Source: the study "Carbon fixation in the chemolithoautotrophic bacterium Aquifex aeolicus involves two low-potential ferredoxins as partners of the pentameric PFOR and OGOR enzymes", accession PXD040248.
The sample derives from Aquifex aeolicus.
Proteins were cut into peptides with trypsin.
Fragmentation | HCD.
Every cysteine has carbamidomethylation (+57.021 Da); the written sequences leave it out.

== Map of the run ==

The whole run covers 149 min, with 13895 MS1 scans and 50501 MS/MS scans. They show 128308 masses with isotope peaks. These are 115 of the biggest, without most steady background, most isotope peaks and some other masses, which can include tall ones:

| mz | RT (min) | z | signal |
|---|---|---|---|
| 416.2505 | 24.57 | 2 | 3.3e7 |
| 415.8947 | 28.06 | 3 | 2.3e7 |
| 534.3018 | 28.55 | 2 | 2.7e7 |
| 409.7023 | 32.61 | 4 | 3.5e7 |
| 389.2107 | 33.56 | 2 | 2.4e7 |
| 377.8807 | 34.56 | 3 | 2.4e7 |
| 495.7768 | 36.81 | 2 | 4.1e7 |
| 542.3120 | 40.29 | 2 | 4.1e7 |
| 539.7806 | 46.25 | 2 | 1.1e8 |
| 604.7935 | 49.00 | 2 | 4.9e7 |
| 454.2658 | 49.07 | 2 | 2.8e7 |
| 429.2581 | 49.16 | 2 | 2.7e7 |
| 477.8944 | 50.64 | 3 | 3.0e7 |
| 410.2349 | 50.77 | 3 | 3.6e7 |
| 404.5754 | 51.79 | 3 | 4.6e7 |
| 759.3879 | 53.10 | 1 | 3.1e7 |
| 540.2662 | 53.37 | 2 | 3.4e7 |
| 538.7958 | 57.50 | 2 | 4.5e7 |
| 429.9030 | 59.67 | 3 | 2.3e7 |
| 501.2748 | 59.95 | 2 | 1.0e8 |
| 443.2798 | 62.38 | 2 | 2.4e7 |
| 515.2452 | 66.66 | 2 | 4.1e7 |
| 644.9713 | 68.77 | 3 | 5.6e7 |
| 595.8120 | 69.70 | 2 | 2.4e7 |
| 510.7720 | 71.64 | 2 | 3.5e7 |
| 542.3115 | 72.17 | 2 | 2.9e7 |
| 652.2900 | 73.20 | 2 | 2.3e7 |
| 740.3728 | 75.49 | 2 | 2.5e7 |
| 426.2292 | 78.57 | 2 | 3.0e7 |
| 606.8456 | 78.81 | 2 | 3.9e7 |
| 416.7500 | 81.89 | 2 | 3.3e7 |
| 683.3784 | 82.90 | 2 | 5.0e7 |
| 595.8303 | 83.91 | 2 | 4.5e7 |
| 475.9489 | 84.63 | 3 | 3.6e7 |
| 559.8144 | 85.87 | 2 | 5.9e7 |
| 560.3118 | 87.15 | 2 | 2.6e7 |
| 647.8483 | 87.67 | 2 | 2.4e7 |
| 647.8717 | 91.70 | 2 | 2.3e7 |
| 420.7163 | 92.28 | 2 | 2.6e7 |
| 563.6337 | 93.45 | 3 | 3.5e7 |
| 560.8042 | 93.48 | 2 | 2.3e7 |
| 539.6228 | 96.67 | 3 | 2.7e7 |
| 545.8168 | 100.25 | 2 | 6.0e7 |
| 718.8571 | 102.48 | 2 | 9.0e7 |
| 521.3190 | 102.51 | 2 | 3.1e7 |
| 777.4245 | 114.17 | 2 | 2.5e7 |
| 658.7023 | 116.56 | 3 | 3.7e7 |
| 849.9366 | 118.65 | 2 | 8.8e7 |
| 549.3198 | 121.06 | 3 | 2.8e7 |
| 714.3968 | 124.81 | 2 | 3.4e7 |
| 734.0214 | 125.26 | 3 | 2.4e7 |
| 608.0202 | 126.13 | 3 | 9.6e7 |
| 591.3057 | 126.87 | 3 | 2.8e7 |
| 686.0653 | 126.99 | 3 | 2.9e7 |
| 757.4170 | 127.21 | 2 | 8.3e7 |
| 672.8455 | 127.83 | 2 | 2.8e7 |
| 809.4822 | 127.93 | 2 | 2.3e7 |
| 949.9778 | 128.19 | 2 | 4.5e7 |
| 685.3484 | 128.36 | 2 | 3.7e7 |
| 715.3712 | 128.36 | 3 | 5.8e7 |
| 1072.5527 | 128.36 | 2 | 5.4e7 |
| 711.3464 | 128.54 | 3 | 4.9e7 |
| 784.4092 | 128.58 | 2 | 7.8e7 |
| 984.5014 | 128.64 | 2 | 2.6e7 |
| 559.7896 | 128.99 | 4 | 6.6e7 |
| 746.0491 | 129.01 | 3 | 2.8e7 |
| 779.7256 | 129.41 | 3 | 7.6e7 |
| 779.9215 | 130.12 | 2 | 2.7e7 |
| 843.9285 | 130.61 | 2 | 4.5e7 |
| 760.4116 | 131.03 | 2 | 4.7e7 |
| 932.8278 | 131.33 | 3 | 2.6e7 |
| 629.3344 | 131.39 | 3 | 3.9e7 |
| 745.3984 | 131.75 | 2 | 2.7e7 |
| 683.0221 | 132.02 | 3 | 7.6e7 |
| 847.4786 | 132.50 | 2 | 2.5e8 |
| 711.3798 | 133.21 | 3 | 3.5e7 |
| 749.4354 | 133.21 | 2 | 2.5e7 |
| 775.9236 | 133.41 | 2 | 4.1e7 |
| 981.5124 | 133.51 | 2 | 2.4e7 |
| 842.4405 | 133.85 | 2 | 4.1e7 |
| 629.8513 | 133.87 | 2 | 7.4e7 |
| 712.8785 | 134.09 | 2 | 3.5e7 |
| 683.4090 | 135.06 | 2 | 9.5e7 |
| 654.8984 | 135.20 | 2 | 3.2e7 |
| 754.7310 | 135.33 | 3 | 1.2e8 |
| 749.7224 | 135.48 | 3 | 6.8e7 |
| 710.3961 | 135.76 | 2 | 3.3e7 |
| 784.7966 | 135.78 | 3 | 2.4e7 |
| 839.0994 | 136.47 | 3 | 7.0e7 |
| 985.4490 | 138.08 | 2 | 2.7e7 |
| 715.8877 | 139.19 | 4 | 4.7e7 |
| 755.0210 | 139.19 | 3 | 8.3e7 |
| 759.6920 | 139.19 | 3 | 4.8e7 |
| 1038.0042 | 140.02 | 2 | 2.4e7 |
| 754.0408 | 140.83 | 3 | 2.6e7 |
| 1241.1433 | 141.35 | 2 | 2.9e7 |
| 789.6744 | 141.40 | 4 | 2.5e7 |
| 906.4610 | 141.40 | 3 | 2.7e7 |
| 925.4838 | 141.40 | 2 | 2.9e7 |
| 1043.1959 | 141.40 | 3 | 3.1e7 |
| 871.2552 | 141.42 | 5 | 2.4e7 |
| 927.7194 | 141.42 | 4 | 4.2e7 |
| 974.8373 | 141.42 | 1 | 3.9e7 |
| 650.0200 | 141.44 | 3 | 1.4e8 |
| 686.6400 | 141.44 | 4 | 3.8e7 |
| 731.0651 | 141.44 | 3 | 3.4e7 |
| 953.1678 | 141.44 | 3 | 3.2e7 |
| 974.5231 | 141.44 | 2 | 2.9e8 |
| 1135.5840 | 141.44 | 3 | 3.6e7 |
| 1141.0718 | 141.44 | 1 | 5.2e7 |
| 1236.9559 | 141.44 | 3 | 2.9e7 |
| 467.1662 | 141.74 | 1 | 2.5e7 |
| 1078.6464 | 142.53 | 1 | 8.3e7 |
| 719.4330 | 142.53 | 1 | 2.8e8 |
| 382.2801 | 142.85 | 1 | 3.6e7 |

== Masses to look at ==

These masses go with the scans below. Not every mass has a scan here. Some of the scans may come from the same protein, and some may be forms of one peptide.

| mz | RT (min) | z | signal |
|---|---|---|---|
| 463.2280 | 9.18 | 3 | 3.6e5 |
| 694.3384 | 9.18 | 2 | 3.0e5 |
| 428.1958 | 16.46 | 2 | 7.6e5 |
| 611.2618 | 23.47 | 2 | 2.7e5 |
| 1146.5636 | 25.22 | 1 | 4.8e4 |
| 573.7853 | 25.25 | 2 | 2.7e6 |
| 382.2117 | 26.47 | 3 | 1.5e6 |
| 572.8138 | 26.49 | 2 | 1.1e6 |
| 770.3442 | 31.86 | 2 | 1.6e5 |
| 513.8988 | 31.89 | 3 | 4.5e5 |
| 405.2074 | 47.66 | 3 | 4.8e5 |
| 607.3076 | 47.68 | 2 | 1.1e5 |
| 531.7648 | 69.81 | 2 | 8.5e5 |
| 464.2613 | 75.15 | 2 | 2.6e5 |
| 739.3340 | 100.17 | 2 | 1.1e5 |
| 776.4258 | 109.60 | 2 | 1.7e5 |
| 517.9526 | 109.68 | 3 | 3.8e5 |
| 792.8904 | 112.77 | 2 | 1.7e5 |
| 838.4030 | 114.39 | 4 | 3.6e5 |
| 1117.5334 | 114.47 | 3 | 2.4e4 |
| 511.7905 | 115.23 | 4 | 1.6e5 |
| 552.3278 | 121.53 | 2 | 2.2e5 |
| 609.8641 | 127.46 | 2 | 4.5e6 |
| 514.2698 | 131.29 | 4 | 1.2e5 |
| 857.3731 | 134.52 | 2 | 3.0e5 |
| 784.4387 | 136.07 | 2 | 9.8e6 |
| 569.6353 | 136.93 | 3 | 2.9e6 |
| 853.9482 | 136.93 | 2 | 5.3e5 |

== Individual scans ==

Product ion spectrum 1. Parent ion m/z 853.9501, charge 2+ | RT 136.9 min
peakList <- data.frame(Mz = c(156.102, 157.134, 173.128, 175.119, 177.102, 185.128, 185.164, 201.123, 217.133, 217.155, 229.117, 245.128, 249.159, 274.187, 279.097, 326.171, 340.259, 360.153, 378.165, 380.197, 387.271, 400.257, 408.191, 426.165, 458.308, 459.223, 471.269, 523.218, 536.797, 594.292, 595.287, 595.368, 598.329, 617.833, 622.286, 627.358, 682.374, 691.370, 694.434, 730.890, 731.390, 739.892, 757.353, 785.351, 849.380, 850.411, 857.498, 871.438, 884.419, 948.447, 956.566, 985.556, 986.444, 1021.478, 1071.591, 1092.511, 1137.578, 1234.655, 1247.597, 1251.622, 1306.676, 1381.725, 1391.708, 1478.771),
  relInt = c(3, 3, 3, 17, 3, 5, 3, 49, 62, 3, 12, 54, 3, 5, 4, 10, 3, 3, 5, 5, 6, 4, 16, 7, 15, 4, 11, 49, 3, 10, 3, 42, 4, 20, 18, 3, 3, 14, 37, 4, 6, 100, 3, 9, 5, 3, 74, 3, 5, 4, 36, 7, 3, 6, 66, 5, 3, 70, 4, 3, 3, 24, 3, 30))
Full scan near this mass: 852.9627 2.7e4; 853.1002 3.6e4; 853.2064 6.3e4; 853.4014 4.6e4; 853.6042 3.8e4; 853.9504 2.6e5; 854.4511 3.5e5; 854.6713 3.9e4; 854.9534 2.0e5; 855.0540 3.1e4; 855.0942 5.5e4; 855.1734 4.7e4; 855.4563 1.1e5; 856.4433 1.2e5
Leading candidate: DIPFYDVYVHALVR
Posterior probability: 0.99
Protein: Valine--tRNA ligase (valS, O67411)
Peak annotations:
- 739.892: y12++
- 857.498: y7+
- 1234.655: y10+
- 1071.591: y9+
- 217.133: int(PF-CO)
- 245.128: int(PF)
- 523.218: int(PFYD)
- 201.123: a2+
- 595.368: y5+
- 694.434: y6+
- 956.566: y8+
- 1478.771: y12+
- 1381.725: y11+
- 617.833: y10++
- 622.286: int(PFYDV)
- 175.119: y1+
- 408.191: int(PFY)
- 458.308: y4+
- 691.370: y11++
- 229.117: b2+
- 326.171: b3+
- 785.351: int(PFYDVY)
- 426.165: int(FYD)
- 387.271: y3+
- 731.390: y12-H2O++ isotope
- 185.128: int(AL)
- 274.187: y2+
- 378.165: int(YDV)
- 279.097: int(YD)
- 730.890: y12-H2O++
- 157.134: int(AL-CO)

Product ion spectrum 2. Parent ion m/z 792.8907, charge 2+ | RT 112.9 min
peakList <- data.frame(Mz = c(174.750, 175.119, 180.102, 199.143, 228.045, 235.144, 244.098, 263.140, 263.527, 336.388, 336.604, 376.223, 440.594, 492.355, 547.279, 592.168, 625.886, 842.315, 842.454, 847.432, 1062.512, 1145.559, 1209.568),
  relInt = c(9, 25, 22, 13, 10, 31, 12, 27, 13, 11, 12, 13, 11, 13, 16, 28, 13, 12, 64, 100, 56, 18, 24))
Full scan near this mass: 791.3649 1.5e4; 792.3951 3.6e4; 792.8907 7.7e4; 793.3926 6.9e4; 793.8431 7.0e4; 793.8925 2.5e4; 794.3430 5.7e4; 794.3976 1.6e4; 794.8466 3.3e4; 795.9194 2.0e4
Leading candidate: YVLM[Oxidation]NTPEDFIAR
Posterior probability: 0.90
Protein: Valine--tRNA ligase (valS, O67411)
Peak annotations:
- 847.432: y7+
- 1062.512: y9+
- 235.144: a2+
- 263.140: b2+
- 175.119: y1+
- 1209.568: y10+
- 1145.559: y10-CH4SO+
- 376.223: b3+

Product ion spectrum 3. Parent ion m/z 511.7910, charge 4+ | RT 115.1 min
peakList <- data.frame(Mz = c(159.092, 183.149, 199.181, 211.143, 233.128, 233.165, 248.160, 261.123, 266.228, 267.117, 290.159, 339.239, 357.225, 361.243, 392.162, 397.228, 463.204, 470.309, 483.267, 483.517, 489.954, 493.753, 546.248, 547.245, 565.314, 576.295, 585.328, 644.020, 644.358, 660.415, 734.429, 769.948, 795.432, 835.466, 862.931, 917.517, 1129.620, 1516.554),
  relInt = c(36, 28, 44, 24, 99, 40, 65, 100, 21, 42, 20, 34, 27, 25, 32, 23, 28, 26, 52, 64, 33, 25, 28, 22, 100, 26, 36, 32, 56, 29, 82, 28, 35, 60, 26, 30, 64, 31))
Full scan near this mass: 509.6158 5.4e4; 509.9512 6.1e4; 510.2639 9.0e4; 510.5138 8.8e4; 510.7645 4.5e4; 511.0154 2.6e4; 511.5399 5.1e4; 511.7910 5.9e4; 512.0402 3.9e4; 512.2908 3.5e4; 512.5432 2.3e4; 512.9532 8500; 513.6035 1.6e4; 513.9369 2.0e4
Leading candidate: IPYMAPLKPEDKWIITK via the M+1 peak
Posterior probability: 0.99
Protein: Valine--tRNA ligase (valS, O67411)
Peak annotations:
- 565.314: y9++
- 261.123: int(PY)
- 233.128: int(PY-CO)
- 734.429: y12++
- 248.160: y2+
- 1129.620: y9+
- 483.517: y16++++ isotope
- 835.466: y14++
- 644.358: y16+++ isotope
- 483.267: y16++++
- 159.092: W immonium
- 339.239: int(PLK)
- 489.954: y12+++
- 392.162: int(PYM)
- 644.020: y16+++
- 769.948: y13++
- 183.149: a2+
- 361.243: y3+
- 211.143: b2+

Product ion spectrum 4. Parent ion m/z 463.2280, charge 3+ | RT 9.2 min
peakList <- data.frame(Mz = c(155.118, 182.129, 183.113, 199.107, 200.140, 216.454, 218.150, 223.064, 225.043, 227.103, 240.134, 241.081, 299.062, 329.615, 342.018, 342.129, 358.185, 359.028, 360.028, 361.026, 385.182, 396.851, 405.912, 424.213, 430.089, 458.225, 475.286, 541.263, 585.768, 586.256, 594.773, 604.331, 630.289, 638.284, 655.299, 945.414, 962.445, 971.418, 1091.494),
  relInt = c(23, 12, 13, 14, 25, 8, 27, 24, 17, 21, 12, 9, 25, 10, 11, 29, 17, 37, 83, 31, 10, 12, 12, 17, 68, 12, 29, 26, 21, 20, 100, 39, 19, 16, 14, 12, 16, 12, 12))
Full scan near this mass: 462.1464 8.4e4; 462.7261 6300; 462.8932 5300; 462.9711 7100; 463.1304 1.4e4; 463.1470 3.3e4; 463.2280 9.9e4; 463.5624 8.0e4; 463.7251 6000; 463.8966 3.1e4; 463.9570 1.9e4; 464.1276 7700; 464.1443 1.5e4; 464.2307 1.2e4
Leading candidate: KAPEDNEEEKAK
Posterior probability: 0.99
Protein: Valine--tRNA ligase (valS, O67411)
Peak annotations:
- 594.773: y10++
- 604.331: y5+
- 342.129: int(PED)
- 475.286: y4+
- 218.150: y2+
- 541.263: b5+
- 200.140: b2+
- 227.103: int(PE)
- 585.768: b10++
- 586.256: y10-NH3++
- 630.289: y11++
- 358.185: y6-H2O++
- 424.213: y7++
- 962.445: y8+
- 638.284: b6-NH3+
- 655.299: b6+
- 199.107: int(PE-CO)
- 183.113: b2-NH3+
- 182.129: b2-H2O+
- 458.225: int(EEKA)
- 396.851: y10+++
- 1091.494: y9+
- 945.414: y8-NH3+

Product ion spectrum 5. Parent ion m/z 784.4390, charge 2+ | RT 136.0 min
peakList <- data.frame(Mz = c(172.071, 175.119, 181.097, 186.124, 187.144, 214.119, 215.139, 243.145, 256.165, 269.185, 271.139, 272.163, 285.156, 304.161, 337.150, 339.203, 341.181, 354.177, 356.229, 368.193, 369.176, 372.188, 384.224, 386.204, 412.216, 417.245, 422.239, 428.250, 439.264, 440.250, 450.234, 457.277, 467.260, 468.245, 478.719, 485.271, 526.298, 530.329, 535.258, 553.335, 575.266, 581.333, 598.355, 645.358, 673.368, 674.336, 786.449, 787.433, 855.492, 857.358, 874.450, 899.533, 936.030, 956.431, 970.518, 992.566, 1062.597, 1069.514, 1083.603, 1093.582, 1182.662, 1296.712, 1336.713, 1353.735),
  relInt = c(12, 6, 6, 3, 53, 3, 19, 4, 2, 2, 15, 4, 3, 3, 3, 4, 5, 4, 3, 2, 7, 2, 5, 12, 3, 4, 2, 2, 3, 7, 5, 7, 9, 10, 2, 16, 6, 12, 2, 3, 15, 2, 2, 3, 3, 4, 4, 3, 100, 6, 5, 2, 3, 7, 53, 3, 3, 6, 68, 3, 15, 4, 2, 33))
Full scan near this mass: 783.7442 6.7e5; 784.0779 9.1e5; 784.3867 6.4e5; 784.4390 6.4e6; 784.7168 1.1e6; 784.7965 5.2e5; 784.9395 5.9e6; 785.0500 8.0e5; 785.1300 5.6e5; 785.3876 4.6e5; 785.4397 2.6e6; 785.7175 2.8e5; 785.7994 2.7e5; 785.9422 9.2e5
Leading candidate: TIGNVIDPLDIIER
Posterior probability: 0.99
Protein: Valine--tRNA ligase (valS, O67411)
Peak annotations:
- 855.492: y7+
- 1083.603: y9+
- 970.518: y8+
- 187.144: a2+
- 1353.735: y12+
- 215.139: b2+
- 485.271: b5+
- 271.139: int(GNV)
- 1182.662: y10+
- 530.329: y4+
- 386.204: b4+
- 172.071: int(GN)
- 468.245: b5-NH3+
- 467.260: b5-H2O+
- 457.277: a5+
- 369.176: b4-NH3+
- 175.119: y1+
- 384.224: int(IGNV)
- 417.245: y3+
- 1296.712: y11+
- 272.163: b3+
- 645.358: y5+
- 285.156: int(IGN)
- 214.119: int(NV)
- 304.161: y2+
- 186.124: int(NV-CO)
- 1336.713: y12-NH3+
- 368.193: b4-H2O+
- 428.250: y7++
- 581.333: b6-NH3+
- 598.355: b6+

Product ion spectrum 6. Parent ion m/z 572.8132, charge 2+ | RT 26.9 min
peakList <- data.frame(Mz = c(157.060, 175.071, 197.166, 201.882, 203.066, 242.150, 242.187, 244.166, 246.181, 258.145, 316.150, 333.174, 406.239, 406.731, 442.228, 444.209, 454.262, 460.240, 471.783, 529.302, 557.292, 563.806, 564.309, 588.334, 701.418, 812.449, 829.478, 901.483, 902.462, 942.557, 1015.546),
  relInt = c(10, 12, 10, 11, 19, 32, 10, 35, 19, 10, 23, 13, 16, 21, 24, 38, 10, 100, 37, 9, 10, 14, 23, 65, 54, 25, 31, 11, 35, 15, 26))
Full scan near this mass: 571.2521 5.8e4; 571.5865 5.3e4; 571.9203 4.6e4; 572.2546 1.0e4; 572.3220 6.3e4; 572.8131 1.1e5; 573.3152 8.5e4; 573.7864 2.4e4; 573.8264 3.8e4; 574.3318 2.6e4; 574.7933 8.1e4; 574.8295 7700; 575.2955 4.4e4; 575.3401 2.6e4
Leading candidate: SDLQIKPSEK
Posterior probability: 0.99
Protein: Valine--tRNA ligase (valS, O67411)
Peak annotations:
- 460.240: y4+
- 588.334: y5+
- 701.418: y6+
- 444.209: b4+
- 471.783: y8++
- 242.150: int(LQ)
- 829.478: y7+
- 812.449: y7-NH3+
- 442.228: y4-H2O+
- 316.150: b3+
- 406.731: y7-NH3++
- 203.066: b2+
- 406.239: y7-H2O++
- 942.557: y8+
- 563.806: precursor-H2O++
- 175.071: a2+
- 242.187: int(IK)
- 557.292: b5+
- 258.145: y2-H2O+
- 529.302: y9++

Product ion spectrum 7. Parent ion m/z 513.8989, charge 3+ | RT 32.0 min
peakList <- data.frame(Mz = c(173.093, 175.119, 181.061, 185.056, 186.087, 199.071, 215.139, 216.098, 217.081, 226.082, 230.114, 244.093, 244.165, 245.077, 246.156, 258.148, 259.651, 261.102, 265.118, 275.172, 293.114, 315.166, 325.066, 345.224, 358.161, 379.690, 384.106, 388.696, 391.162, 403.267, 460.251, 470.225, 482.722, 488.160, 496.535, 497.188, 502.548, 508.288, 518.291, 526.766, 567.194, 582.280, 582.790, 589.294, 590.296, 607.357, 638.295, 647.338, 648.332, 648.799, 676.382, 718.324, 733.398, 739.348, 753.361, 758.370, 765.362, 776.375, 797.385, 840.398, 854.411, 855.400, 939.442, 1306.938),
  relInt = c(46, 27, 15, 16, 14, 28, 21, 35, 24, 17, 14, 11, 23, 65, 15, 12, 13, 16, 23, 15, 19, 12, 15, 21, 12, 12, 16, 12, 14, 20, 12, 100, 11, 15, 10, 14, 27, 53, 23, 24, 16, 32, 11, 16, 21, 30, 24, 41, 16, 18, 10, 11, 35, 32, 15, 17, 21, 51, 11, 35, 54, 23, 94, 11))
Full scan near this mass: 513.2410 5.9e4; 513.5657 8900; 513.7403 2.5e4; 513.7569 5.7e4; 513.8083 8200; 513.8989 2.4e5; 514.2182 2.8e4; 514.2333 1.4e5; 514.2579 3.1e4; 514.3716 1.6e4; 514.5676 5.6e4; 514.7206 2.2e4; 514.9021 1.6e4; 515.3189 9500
Leading candidate: NEDEIYEEDKQK
Posterior probability: 0.99
Protein: Valine--tRNA ligase (valS, O67411)
Peak annotations:
- 470.225: y7++
- 939.442: y7+
- 776.375: y6+
- 647.338: y5+
- 216.098: a2+
- 582.280: y9-H2O++
- 526.766: y8++
- 518.291: y4+
- 403.267: y3+
- 648.799: y10++
- 758.370: y6-H2O+
- 226.082: b2-H2O+
- 488.160: b4+
- 275.172: y2+
- 259.651: y4++
- 358.161: int(DEI)
- 388.696: y6++
- 315.166: y5-H2O++
- 379.690: y6-H2O++
- 258.148: y2-NH3+
- 244.093: b2+

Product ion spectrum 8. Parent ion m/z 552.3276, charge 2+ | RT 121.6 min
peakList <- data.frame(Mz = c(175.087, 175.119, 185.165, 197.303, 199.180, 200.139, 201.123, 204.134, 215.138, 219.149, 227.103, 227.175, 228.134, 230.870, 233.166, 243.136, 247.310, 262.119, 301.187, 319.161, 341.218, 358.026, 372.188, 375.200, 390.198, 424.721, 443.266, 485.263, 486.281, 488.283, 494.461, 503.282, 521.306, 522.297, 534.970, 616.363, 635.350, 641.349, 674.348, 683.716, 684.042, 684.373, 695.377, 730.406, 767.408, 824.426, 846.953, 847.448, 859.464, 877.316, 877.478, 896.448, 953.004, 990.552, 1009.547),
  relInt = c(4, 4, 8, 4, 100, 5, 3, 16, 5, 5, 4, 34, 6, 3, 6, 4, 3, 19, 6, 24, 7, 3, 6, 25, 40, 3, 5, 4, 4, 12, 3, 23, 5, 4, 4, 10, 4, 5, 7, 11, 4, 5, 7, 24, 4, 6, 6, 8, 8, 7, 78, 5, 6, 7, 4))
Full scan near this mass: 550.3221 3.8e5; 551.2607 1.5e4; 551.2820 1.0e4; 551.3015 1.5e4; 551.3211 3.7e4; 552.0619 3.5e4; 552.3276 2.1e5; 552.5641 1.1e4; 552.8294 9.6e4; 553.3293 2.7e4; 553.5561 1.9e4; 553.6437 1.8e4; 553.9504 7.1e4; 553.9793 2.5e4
Leading candidate: IIFNLIADGK
Posterior probability: 0.99
Protein: Valine--tRNA ligase (valS, O67411)
Peak annotations:
- 199.180: a2+
- 877.478: y8+
- 390.198: y4+
- 227.175: b2+
- 375.200: int(IFN)
- 730.406: y7+
- 319.161: y3+
- 503.282: y5+
- 262.119: int(FN)
- 204.134: y2+
- 488.283: b4+
- 616.363: y6+
- 859.464: y8-H2O+
- 990.552: y9+
- 341.218: int(NLI)
- 372.188: y4-H2O+
- 228.134: int(NL)
- 200.139: int(NL-CO)
- 243.136: y5-H2O++

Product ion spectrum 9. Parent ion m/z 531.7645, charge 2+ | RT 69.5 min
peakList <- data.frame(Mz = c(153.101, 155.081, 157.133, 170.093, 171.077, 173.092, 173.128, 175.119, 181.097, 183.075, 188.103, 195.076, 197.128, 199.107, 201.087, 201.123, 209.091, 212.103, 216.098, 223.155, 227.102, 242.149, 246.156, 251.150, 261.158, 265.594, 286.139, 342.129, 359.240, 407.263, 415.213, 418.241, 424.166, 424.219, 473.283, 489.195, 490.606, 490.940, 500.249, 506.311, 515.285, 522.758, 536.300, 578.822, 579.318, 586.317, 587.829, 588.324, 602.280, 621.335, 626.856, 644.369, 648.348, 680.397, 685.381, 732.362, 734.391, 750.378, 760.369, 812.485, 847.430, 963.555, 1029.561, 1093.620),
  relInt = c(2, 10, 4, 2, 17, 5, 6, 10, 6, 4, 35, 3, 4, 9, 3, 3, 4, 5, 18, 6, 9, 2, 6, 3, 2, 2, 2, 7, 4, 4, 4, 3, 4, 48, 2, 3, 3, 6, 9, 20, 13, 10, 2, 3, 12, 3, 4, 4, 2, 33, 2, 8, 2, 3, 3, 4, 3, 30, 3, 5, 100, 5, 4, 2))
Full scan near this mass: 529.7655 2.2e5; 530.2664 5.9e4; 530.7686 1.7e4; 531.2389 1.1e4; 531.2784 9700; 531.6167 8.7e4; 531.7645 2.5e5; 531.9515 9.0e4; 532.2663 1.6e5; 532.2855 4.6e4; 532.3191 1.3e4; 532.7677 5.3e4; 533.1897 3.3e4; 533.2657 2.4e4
Leading candidate: NTPEDFIAR
Posterior probability: 0.99
Protein: Valine--tRNA ligase (valS, O67411)
Peak annotations:
- 847.430: y7+
- 424.219: y7++
- 188.103: a2+
- 621.335: y5+
- 750.378: y6+
- 506.311: y4+
- 216.098: b2+
- 175.119: y1+
- 522.758: precursor-H2O++
- 199.107: int(TP)
- 227.102: int(PE)
- 342.129: int(PED)
- 181.097: int(TP-H2O)
- 246.156: y2+
- 359.240: y3+
- 732.362: y6-H2O+
- 415.213: y7-H2O++
- 209.091: int(PE-H2O)
- 489.195: int(PEDF)
- 602.280: int(PEDFI)
- 261.158: int(FI)

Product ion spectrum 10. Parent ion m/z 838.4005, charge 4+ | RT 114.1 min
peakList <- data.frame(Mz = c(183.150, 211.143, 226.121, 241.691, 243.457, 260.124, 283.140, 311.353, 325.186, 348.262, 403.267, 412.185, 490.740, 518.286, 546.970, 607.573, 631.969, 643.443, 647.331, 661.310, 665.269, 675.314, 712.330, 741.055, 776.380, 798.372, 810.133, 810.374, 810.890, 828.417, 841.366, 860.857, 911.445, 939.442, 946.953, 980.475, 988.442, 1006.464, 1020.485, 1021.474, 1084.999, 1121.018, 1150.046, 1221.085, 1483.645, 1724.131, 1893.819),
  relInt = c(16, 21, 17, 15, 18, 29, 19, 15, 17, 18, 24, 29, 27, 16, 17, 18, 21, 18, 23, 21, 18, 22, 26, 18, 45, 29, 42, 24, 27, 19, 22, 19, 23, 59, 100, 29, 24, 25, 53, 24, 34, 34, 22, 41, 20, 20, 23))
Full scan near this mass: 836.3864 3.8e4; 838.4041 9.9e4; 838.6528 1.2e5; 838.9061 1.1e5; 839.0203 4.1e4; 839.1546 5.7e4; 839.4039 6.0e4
Compared with scan 7, this peptide measures about 1810.90 Da heavier. Shared peaks include that scan's y3+, y4+, y5+, y6+ and y7+.
Leading candidate: LPNAEGESISLAEFPQKNEDEIYEEDKQK
Posterior probability: 0.90
Protein: Valine--tRNA ligase (valS, O67411)
Peak annotations:
- 946.953: y15++
- 939.442: y7+
- 1020.485: y16++
- 776.380: y6+
- 810.133: y28++++
- 1084.999: y17++
- 980.475: b10-H2O+
- 412.185: int(PNAE)
- 798.372: b8+
- 712.330: int(PQKNED)
- 403.267: y3+
- 647.331: y5+
- 911.445: b9+
- 1150.046: b21++
- 211.143: b2+
- 283.140: int(PNA)
- 325.186: b3+
- 183.150: a2+
- 518.286: y4+

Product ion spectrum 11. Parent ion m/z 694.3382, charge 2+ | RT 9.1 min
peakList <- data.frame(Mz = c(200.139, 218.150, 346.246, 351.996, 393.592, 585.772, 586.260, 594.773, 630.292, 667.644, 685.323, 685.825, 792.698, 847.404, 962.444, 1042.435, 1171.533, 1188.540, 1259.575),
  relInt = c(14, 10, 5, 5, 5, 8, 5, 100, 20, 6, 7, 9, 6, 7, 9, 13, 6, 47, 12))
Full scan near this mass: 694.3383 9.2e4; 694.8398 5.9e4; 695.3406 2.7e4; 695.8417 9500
The same neutral mass as scan 4, at another charge and at about the same time. Recurring here: that scan's b2+, b10++, y2+, y8+, y10++ and y11++.
Leading candidate: KAPEDNEEEKAK
Posterior probability: 0.99
Protein: Valine--tRNA ligase (valS, O67411)
Peak annotations:
- 594.773: y10++
- 1188.540: y10+
- 630.292: y11++
- 200.139: b2+
- 1042.435: b9+
- 1259.575: y11+
- 218.150: y2+
- 962.444: y8+
- 685.825: precursor-NH3++
- 585.772: b10++
- 586.260: y10-NH3++
- 346.246: y3+

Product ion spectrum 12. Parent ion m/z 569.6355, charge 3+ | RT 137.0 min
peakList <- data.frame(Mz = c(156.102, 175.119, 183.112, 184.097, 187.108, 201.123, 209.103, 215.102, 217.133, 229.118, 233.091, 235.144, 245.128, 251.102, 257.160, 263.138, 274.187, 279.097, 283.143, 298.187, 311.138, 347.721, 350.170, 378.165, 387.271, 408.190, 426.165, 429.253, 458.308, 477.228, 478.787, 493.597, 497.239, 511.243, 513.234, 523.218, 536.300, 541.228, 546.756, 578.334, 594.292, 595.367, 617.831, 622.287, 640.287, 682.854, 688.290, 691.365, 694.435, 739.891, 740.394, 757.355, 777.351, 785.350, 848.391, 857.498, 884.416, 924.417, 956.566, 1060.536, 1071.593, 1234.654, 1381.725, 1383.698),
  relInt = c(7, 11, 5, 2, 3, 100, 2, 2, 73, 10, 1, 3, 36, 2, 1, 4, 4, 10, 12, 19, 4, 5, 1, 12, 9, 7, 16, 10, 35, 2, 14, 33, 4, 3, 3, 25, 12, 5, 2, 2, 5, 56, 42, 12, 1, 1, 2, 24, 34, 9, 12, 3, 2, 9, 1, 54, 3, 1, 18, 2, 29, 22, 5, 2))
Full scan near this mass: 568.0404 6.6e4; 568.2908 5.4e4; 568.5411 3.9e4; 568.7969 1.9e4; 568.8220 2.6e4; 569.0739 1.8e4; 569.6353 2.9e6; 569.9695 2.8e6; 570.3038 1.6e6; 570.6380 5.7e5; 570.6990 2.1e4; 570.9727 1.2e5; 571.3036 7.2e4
The same neutral mass as scan 1, at another charge and at about the same time. Recurring here: scan 1's y7+, y8+, y9+, y10+, y10++, y11+, y11++ and y12++.
Leading candidate: DIPFYDVYVHALVR
Posterior probability: 0.99
Protein: Valine--tRNA ligase (valS, O67411)
Peak annotations:
- 201.123: a2+
- 217.133: int(PF-CO)
- 595.367: y5+
- 857.498: y7+
- 617.831: y10++
- 245.128: int(PF)
- 458.308: y4+
- 694.435: y6+
- 493.597: y12+++
- 1071.593: y9+
- 523.218: int(PFYD)
- 691.365: y11++
- 1234.654: y10+
- 298.187: y5++
- 956.566: y8+
- 426.165: int(FYD)
- 478.787: y8++
- 622.287: int(PFYDV)
- 378.165: int(YDV)
- 536.300: y9++
- 283.143: int(FY-CO)
- 740.394: y12++ isotope
- 175.119: y1+
- 229.118: b2+
- 429.253: y7++
- 279.097: int(YD)
- 739.891: y12++
- 387.271: y3+
- 785.350: int(PFYDVY)
- 408.190: int(PFY)
- 1381.725: y11+
- 347.721: y6++
- 541.228: int(YDVY)
- 274.187: y2+
- 263.138: int(VY)
- 311.138: int(FY)
- 187.108: int(DV-CO)
- 235.144: int(VY-CO)
- 251.102: int(YD-CO)
- 578.334: y5-NH3+
- 209.103: int(HA)
- 215.102: int(DV)
- 682.854: y11-NH3++
- 257.160: y2-NH3+

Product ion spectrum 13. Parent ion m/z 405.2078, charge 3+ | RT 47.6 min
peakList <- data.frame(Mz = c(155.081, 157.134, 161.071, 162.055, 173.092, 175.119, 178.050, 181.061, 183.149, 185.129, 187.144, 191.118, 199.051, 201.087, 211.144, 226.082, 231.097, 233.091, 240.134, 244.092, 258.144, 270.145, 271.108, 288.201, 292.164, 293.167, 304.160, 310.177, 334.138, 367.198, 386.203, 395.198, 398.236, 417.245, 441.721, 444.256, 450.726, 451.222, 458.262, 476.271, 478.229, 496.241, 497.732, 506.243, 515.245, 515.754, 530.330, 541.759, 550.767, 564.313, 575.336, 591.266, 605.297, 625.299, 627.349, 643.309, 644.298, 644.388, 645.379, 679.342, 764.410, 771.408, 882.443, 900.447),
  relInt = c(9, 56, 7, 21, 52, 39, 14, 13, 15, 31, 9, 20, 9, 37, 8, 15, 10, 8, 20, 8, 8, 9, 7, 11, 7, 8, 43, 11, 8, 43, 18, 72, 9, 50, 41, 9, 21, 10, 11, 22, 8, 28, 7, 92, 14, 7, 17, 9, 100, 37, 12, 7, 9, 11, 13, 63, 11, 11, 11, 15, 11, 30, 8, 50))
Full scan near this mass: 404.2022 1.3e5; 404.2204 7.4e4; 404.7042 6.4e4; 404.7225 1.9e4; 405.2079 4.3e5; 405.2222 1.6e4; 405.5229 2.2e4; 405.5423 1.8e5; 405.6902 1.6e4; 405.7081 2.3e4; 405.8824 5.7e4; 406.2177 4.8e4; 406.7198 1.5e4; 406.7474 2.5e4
Leading candidate: LAEEKFEGYK
Posterior probability: 0.99
Protein: Valine--tRNA ligase (valS, O67411)
Peak annotations:
- 550.767: y9++
- 506.243: y8-H2O++
- 643.309: y5+
- 157.134: a2+
- 173.092: int(AE-CO)
- 900.447: y7+
- 367.198: y3+
- 441.721: y7-H2O++
- 201.087: int(AE)
- 185.129: b2+
- 771.408: y6+
- 496.241: y4+
- 450.726: y7++
- 240.134: int(EK-H2O)
- 386.203: y6++
- 515.245: y8++
- 625.299: y5-H2O+
- 310.177: y2+
- 541.759: y9-H2O++
- 882.443: y7-H2O+
- 478.229: y4-H2O+
- 334.138: int(FEG)
- 258.144: int(EK)
- 292.164: y2-H2O+

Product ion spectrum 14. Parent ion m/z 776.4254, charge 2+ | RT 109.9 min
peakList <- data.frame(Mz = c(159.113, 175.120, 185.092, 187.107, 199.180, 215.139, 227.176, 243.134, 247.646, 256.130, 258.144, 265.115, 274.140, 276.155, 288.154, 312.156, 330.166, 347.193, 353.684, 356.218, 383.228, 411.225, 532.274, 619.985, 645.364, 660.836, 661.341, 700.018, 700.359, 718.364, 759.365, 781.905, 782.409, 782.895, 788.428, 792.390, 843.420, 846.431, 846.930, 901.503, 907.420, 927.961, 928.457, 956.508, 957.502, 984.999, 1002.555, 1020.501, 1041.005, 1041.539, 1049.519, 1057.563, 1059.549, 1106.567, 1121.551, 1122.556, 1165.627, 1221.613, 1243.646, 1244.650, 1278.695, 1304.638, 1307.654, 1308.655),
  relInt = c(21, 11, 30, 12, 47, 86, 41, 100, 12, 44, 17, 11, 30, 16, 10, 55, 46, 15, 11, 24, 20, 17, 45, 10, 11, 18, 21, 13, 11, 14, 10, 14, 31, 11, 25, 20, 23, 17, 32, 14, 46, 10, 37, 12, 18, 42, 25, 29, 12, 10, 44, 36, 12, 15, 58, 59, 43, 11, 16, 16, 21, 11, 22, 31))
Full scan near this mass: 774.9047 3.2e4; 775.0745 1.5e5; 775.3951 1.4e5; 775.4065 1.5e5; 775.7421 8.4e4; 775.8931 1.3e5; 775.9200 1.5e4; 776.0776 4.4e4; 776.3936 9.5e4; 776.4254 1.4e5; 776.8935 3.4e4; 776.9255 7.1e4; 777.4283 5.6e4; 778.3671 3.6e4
Leading candidate: TTALYTLHYVLEK
Posterior probability: 0.99
Protein: Valine--tRNA ligase (valS, O67411)
Peak annotations:
- 532.274: b5-H2O+
- 256.130: b3-H2O+
- 1165.627: y9+
- 274.140: b3+
- 185.092: b2-H2O+
- 1002.555: y8+
- 788.428: y6+
- 1278.695: y10+
- 258.144: y2-H2O+
- 276.155: y2+
- 901.503: y7+
Probable second peptide in the scan: LESVTLDM[Oxidation]LGQAEK/2 at m/z 775.39, with b2+ 243.134, b3+ 330.166, y3+ 347.193, y7+ 792.390, y8+ 907.420, y9+ 1020.501, y10+ 1121.551, y12+ 1307.654

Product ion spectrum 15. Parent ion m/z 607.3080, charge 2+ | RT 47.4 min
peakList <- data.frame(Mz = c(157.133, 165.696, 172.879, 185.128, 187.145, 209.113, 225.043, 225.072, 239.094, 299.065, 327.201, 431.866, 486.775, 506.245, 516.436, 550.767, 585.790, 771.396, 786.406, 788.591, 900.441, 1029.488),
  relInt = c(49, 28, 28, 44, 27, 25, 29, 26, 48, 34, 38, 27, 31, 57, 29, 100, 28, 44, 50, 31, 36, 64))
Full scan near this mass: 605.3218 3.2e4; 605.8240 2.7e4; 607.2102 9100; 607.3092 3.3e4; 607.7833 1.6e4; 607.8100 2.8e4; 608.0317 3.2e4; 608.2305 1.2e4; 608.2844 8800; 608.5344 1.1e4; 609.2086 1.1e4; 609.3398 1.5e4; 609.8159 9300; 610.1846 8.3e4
Same neutral mass as scan 13, in a different charge state and at about the same time. The peaks in common include that scan's b2+, y6+, y7+ and y9++.
Leading candidate: LAEEKFEGYK
Posterior probability: 0.90
Protein: Valine--tRNA ligase (valS, O67411)
Peak annotations:
- 550.767: y9++
- 1029.488: y8+
- 506.245: y8-H2O++
- 157.133: a2+
- 771.396: y6+
- 185.128: b2+
- 900.441: y7+

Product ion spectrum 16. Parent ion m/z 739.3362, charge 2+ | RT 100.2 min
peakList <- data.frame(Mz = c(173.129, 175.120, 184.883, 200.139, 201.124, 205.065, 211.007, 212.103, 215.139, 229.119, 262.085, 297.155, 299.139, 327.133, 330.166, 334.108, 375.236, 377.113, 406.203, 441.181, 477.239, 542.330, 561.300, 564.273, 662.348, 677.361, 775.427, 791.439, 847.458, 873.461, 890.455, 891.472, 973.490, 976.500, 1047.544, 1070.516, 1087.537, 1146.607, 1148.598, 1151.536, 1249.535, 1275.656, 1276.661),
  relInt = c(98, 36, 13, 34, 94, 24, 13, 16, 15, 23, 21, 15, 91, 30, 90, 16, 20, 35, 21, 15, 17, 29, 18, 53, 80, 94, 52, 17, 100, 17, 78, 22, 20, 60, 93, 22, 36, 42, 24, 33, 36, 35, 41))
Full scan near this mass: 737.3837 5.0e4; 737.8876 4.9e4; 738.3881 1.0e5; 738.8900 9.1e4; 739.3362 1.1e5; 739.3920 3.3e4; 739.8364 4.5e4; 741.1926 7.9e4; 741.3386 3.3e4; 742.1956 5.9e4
Leading candidate: YYNM[Oxidation]DITADSLR
Posterior probability: 0.99
Protein: Valine--tRNA ligase (valS, O67411)
Peak annotations:
- 299.139: a2+
- 662.348: y6+
- 890.455: y8+
- 775.427: y7+
- 1087.537: y10-CH4SO+
- 175.120: y1+
- 377.113: int(NM[Oxidation]D)
- 1151.536: y10+
- 327.133: b2+
- 973.490: y9-CH4SO+
- 375.236: y3+
- 561.300: y5+
- 441.181: b3+
Probable second peptide in the scan: TVEVAEGILSAGSSR/2 at m/z 738.39, with b2+ 201.124, b3+ 330.166, y4+ 406.203, y5+ 477.239, y6+ 564.273, y7+ 677.361, y9+ 847.458, y10+ 976.500, y11+ 1047.544, y12+ 1146.607, y13+ 1275.656

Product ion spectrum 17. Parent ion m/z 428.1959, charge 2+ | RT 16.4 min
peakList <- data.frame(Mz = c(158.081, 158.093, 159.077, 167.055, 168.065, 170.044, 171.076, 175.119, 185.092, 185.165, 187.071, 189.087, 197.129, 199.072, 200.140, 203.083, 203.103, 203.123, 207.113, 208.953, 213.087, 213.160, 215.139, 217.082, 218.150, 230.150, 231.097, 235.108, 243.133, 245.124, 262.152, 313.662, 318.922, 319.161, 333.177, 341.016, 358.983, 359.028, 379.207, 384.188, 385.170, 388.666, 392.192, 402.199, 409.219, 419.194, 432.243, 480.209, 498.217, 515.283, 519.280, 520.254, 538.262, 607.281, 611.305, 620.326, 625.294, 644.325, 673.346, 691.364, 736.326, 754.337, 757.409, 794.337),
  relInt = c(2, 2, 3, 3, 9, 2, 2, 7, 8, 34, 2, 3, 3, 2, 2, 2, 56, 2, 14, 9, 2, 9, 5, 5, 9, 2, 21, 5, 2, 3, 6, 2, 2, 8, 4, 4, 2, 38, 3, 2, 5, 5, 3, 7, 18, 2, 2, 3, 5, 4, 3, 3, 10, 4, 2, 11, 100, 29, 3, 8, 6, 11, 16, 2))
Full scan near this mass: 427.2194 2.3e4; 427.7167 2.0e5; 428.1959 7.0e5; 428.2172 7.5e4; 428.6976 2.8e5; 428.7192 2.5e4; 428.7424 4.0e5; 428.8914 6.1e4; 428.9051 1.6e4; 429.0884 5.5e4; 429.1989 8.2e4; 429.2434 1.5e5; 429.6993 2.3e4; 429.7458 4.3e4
Leading candidate: TESEFSR
Posterior probability: 0.99
Protein: Valine--tRNA ligase (valS, O67411)
Peak annotations:
- 625.294: y5+
- 203.103: a2+
- 231.097: b2+
- 409.219: y3+
- 207.113: int(FS-CO)
- 754.337: y6+
- 538.262: y4+
- 175.119: y1+
- 736.326: y6-H2O+
- 262.152: y2+
- 235.108: int(FS)
- 217.082: int(ES)
- 607.281: y5-H2O+
- 392.192: y3-NH3+
- 189.087: int(ES-CO)
- 245.124: y2-NH3+
- 520.254: y4-H2O+
- 419.194: precursor-H2O++
- 213.087: b2-H2O+
- 199.072: int(ES-H2O)
- 158.093: y1-NH3+

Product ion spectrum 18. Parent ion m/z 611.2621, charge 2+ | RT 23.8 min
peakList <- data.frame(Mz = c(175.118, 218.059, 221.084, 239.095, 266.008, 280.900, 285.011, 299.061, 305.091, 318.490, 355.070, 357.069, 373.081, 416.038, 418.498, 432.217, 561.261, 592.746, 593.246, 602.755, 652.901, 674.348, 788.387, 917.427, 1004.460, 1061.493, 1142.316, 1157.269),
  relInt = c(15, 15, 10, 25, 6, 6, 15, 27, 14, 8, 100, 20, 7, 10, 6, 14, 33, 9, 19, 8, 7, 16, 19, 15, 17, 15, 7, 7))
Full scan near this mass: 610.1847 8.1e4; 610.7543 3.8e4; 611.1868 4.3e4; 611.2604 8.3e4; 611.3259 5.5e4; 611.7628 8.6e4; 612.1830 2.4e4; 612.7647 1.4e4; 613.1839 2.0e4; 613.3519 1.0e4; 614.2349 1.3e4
Leading candidate: CGSENLEQER
Posterior probability: 0.99
Protein: Valine--tRNA ligase (valS, O67411)
Peak annotations:
- 561.261: y4+
- 788.387: y6+
- 1004.460: y8+
- 674.348: y5+
- 917.427: y7+
- 218.059: b2+
- 175.118: y1+
- 1061.493: y9+
- 432.217: y3+
- 305.091: b3+
- 602.755: precursor-NH3++

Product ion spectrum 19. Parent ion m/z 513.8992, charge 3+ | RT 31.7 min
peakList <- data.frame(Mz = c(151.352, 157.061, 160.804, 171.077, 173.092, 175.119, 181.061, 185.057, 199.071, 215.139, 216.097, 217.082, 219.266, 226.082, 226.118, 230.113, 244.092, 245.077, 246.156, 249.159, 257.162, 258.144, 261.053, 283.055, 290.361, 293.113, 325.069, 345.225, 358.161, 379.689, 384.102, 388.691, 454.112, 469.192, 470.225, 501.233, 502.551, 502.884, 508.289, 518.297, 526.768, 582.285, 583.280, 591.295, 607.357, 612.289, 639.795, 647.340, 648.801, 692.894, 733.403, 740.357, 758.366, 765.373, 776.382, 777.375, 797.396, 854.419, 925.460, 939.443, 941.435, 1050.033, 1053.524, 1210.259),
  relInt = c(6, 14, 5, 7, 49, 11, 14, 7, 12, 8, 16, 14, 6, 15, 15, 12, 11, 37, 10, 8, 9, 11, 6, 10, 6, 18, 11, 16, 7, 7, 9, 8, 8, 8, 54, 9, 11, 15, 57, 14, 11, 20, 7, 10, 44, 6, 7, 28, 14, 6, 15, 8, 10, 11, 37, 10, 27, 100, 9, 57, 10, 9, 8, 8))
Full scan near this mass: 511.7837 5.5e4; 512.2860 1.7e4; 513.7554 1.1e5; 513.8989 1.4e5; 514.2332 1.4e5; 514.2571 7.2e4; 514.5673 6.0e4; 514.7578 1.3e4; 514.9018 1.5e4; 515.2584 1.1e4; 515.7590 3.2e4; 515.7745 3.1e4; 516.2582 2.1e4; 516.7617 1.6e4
The same precursor as scan 7 and at about the same time. Recurring here: scan 7's y4+, y5+, y6+, y6++, y7+, y7++, y8++ and y10++.
Leading candidate: NEDEIYEEDKQK
Posterior probability: 0.99
Protein: Valine--tRNA ligase (valS, O67411)
Peak annotations:
- 939.443: y7+
- 470.225: y7++
- 776.382: y6+
- 647.340: y5+
- 582.285: y9-H2O++
- 216.097: a2+
- 226.082: b2-H2O+
- 648.801: y10++
- 518.297: y4+
- 526.768: y8++
- 258.144: y2-NH3+
- 244.092: b2+
- 591.295: y9++
- 758.366: y6-H2O+
- 501.233: int(EDKQ)
- 257.162: y2-H2O+
- 388.691: y6++
- 358.161: int(DEI)
- 639.795: y10-H2O++
- 379.689: y6-H2O++

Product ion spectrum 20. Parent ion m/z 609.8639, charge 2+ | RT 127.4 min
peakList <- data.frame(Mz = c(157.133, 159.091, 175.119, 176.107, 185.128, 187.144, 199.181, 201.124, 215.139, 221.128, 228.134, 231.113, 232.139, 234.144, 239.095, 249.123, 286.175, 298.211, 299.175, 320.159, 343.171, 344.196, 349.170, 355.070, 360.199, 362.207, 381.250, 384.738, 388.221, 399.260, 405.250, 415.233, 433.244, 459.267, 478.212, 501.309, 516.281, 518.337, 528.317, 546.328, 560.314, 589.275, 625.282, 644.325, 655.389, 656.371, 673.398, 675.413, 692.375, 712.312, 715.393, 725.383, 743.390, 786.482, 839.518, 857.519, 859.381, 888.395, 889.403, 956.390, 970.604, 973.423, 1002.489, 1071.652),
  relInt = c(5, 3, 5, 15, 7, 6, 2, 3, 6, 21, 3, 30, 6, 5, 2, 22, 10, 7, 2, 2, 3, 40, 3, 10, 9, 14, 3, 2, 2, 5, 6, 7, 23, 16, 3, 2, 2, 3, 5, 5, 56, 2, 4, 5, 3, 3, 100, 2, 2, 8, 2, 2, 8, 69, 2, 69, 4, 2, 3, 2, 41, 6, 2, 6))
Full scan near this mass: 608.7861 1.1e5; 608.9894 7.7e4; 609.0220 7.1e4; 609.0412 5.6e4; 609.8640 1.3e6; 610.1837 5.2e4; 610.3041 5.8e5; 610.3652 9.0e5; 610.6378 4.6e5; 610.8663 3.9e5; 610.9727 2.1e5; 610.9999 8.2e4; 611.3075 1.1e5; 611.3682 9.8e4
Leading candidate: FTLAILTVQGR
Posterior probability: 0.99
Protein: Valine--tRNA ligase (valS, O67411)
Peak annotations:
- 673.398: y6+
- 857.519: y8+
- 786.482: y7+
- 560.314: y5+
- 970.604: y9+
- 344.196: b3-H2O+
- 231.113: b2-H2O+
- 433.244: b4+
- 249.123: b2+
- 221.128: a2+
- 459.267: y4+
- 362.207: b3+
- 286.175: int(TLA)
- 360.199: y3+
- 185.128: int(LA)
- 415.233: b4-H2O+
- 298.211: int(LAI)
- 405.250: a4+
- 215.139: int(TL)
- 232.139: y2+
- 1071.652: y10+
- 187.144: int(TL-CO)
- 175.119: y1+
- 157.133: int(LA-CO)
- 528.317: b5-H2O+
- 399.260: int(TLAI)
- 546.328: b5+
- 228.134: int(VQ)
- 656.371: y6-NH3+
- 343.171: y3-NH3+
- 655.389: y6-H2O+
- 201.124: int(TV)
- 384.738: y7-H2O++
Probable second peptide in the scan: DKGLTEVINFSFEDSK/3 at m/z 610.30, with y2+ 234.144, y3+ 349.170, y4+ 478.212, y5+ 625.282, b6+ 644.325, y6+ 712.312, b7+ 743.390, y7+ 859.381, y8+ 973.423

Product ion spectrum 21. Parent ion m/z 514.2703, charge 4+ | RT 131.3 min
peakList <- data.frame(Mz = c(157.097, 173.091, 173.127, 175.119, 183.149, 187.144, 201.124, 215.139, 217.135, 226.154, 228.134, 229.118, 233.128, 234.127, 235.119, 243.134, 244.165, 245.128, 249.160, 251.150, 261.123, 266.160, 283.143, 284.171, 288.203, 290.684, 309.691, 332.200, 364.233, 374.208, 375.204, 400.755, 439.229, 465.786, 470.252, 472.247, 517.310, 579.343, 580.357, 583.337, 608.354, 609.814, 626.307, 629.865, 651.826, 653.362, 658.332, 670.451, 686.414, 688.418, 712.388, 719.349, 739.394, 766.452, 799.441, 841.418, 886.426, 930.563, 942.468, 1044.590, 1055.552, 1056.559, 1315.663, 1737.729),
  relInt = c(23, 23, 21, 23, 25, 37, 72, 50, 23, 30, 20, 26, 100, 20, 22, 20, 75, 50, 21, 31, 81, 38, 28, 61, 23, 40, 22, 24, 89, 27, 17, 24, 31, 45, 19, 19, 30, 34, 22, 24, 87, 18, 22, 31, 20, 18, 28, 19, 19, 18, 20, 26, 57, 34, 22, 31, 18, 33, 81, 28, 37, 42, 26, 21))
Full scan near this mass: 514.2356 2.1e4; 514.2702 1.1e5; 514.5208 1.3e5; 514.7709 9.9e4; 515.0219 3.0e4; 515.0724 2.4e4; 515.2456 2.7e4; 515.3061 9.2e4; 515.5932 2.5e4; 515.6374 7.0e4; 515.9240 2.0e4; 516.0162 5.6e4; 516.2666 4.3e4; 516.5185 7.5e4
Leading candidate: ILHPFMPYITEELWHK
Posterior probability: 0.99
Protein: Valine--tRNA ligase (valS, O67411)
Peak annotations:
- 364.233: b3+
- 608.354: b5+
- 942.468: y7+
- 284.171: y2+
- 739.394: b6+
- 1056.559: y8+ isotope
- 266.160: y2-H2O+
- 1055.552: y8+
- 841.418: y6+
- 439.229: y10+++
- 658.332: y10++
- 374.208: int(PYI)
- 1315.663: y10+
- 583.337: y4+
- 580.357: a5+
- 712.388: y5+
- 470.252: y3+
- 609.814: y9++

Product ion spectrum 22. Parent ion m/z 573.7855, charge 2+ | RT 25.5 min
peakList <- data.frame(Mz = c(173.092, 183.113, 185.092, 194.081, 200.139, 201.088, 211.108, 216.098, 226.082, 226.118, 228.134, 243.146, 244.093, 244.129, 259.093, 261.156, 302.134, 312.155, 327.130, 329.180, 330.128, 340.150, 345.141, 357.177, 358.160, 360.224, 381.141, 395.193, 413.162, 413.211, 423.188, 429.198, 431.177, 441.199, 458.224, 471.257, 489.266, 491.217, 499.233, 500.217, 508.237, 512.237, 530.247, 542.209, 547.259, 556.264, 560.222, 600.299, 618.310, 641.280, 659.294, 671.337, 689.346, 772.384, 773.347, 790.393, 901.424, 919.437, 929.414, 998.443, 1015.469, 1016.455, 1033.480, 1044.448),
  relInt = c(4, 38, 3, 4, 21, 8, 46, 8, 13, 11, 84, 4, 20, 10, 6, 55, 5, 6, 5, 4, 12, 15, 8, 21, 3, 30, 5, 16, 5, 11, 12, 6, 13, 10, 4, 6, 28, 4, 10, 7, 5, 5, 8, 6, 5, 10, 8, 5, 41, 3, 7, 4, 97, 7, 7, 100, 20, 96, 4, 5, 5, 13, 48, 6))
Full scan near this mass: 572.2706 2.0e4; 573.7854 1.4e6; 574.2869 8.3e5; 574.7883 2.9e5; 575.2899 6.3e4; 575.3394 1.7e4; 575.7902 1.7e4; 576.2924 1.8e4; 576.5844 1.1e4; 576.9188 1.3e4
Leading candidate: LNETAEEVNK
Posterior probability: 0.99
Protein: Valine--tRNA ligase (valS, O67411)
Peak annotations:
- 790.393: y7+
- 689.346: y6+
- 919.437: y8+
- 228.134: b2+
- 261.156: y2+
- 1033.480: y9+
- 211.108: b2-NH3+
- 618.310: y5+
- 360.224: y3+
- 489.266: y4+
- 357.177: b3+
- 200.139: a2+
- 244.093: int(NE)
- 901.424: y8-H2O+
- 340.150: b3-NH3+
- 431.177: int(ETAE)
- 1016.455: y9-NH3+
- 226.082: int(NE-H2O)
- 330.128: int(AEE)
- 441.199: b4-NH3+
- 244.129: y2-NH3+
- 216.098: int(NE-CO)
- 345.141: int(NET)
- 201.088: int(AE)
- 772.384: y7-H2O+
- 259.093: int(EE)
- 471.257: y4-H2O+
- 429.198: int(AEEV)
- 508.237: y9-H2O++
- 512.237: b5-NH3+
- 1015.469: y9-H2O+
- 600.299: y5-H2O+
- 327.130: int(NET-H2O)
- 302.134: int(ETA)
- 243.146: y2-H2O+
- 173.092: int(TA)
- 671.337: y6-H2O+
- 329.180: a3+
- 458.224: b4+
- 358.160: int(EEV)
- 641.280: b6-NH3+

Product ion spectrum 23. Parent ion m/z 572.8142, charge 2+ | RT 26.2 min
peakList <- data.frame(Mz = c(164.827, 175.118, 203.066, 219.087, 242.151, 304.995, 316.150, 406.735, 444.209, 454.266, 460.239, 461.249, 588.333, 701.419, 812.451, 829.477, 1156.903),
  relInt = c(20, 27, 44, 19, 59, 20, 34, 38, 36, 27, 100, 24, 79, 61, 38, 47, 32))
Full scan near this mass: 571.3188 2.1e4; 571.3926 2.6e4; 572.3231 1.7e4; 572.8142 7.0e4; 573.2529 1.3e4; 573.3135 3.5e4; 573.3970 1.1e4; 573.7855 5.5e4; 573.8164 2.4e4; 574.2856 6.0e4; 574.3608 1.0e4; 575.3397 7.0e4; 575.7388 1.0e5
Same precursor as scan 6. Recurring here: that scan's b2+, b3+, b4+, y4+, y5+, y6+ and y7+.
Leading candidate: SDLQIKPSEK
Posterior probability: 0.99
Protein: Valine--tRNA ligase (valS, O67411)
Peak annotations:
- 460.239: y4+
- 588.333: y5+
- 701.419: y6+
- 242.151: int(LQ)
- 829.477: y7+
- 203.066: b2+
- 812.451: y7-NH3+
- 444.209: b4+
- 316.150: b3+

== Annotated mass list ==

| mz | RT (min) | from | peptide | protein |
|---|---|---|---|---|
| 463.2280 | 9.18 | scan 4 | KAPEDNEEEKAK | valS |
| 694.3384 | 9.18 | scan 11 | KAPEDNEEEKAK | valS |
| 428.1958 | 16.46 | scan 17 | TESEFSR | valS |
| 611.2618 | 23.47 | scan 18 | CGSENLEQER | valS |
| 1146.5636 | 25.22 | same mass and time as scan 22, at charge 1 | LNETAEEVNK | valS |
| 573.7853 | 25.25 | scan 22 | LNETAEEVNK | valS |
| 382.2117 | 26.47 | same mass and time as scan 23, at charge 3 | SDLQIKPSEK | valS |
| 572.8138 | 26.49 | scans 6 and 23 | SDLQIKPSEK | valS |
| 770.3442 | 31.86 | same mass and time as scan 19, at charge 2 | NEDEIYEEDKQK | valS |
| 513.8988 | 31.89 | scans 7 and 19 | NEDEIYEEDKQK | valS |
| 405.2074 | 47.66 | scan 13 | LAEEKFEGYK | valS |
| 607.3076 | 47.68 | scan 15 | LAEEKFEGYK | valS |
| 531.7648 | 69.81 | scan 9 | NTPEDFIAR | valS |
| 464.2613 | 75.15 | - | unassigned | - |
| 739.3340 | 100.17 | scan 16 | YYNM[Oxidation]DITADSLR | valS |
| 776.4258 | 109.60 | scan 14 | TTALYTLHYVLEK | valS |
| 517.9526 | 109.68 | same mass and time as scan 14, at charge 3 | TTALYTLHYVLEK | valS |
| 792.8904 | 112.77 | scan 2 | YVLM[Oxidation]NTPEDFIAR | valS |
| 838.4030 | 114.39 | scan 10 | LPNAEGESISLAEFPQKNEDEIYEEDKQK | valS |
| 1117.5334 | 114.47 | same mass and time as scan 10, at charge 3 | LPNAEGESISLAEFPQKNEDEIYEEDKQK | valS |
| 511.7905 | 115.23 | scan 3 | IPYMAPLKPEDKWIITK via the M+1 peak | valS |
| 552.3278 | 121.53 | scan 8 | IIFNLIADGK | valS |
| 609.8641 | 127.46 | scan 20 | FTLAILTVQGR | valS |
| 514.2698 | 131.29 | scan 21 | ILHPFMPYITEELWHK | valS |
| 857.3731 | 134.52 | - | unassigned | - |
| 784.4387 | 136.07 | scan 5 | TIGNVIDPLDIIER | valS |
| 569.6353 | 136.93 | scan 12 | DIPFYDVYVHALVR | valS |
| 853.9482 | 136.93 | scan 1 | DIPFYDVYVHALVR | valS |

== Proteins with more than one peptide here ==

- Scans 1, 2, 3, 4, 5, 6, 7, 8, 9, 10, 11, 12, 13, 14, 15, 16, 17, 18, 19, 20, 21, 22 and 23: 18 peptides of Valine--tRNA ligase (valS, O67411). These scans cover residues 614-623, 661-672, 713-722, 781-794, 804-817, 825-835, 839-848, 860-899, 936-947, 953-965, 969-1013, 1029-1038 and 1045-1051 of its 1165 residues.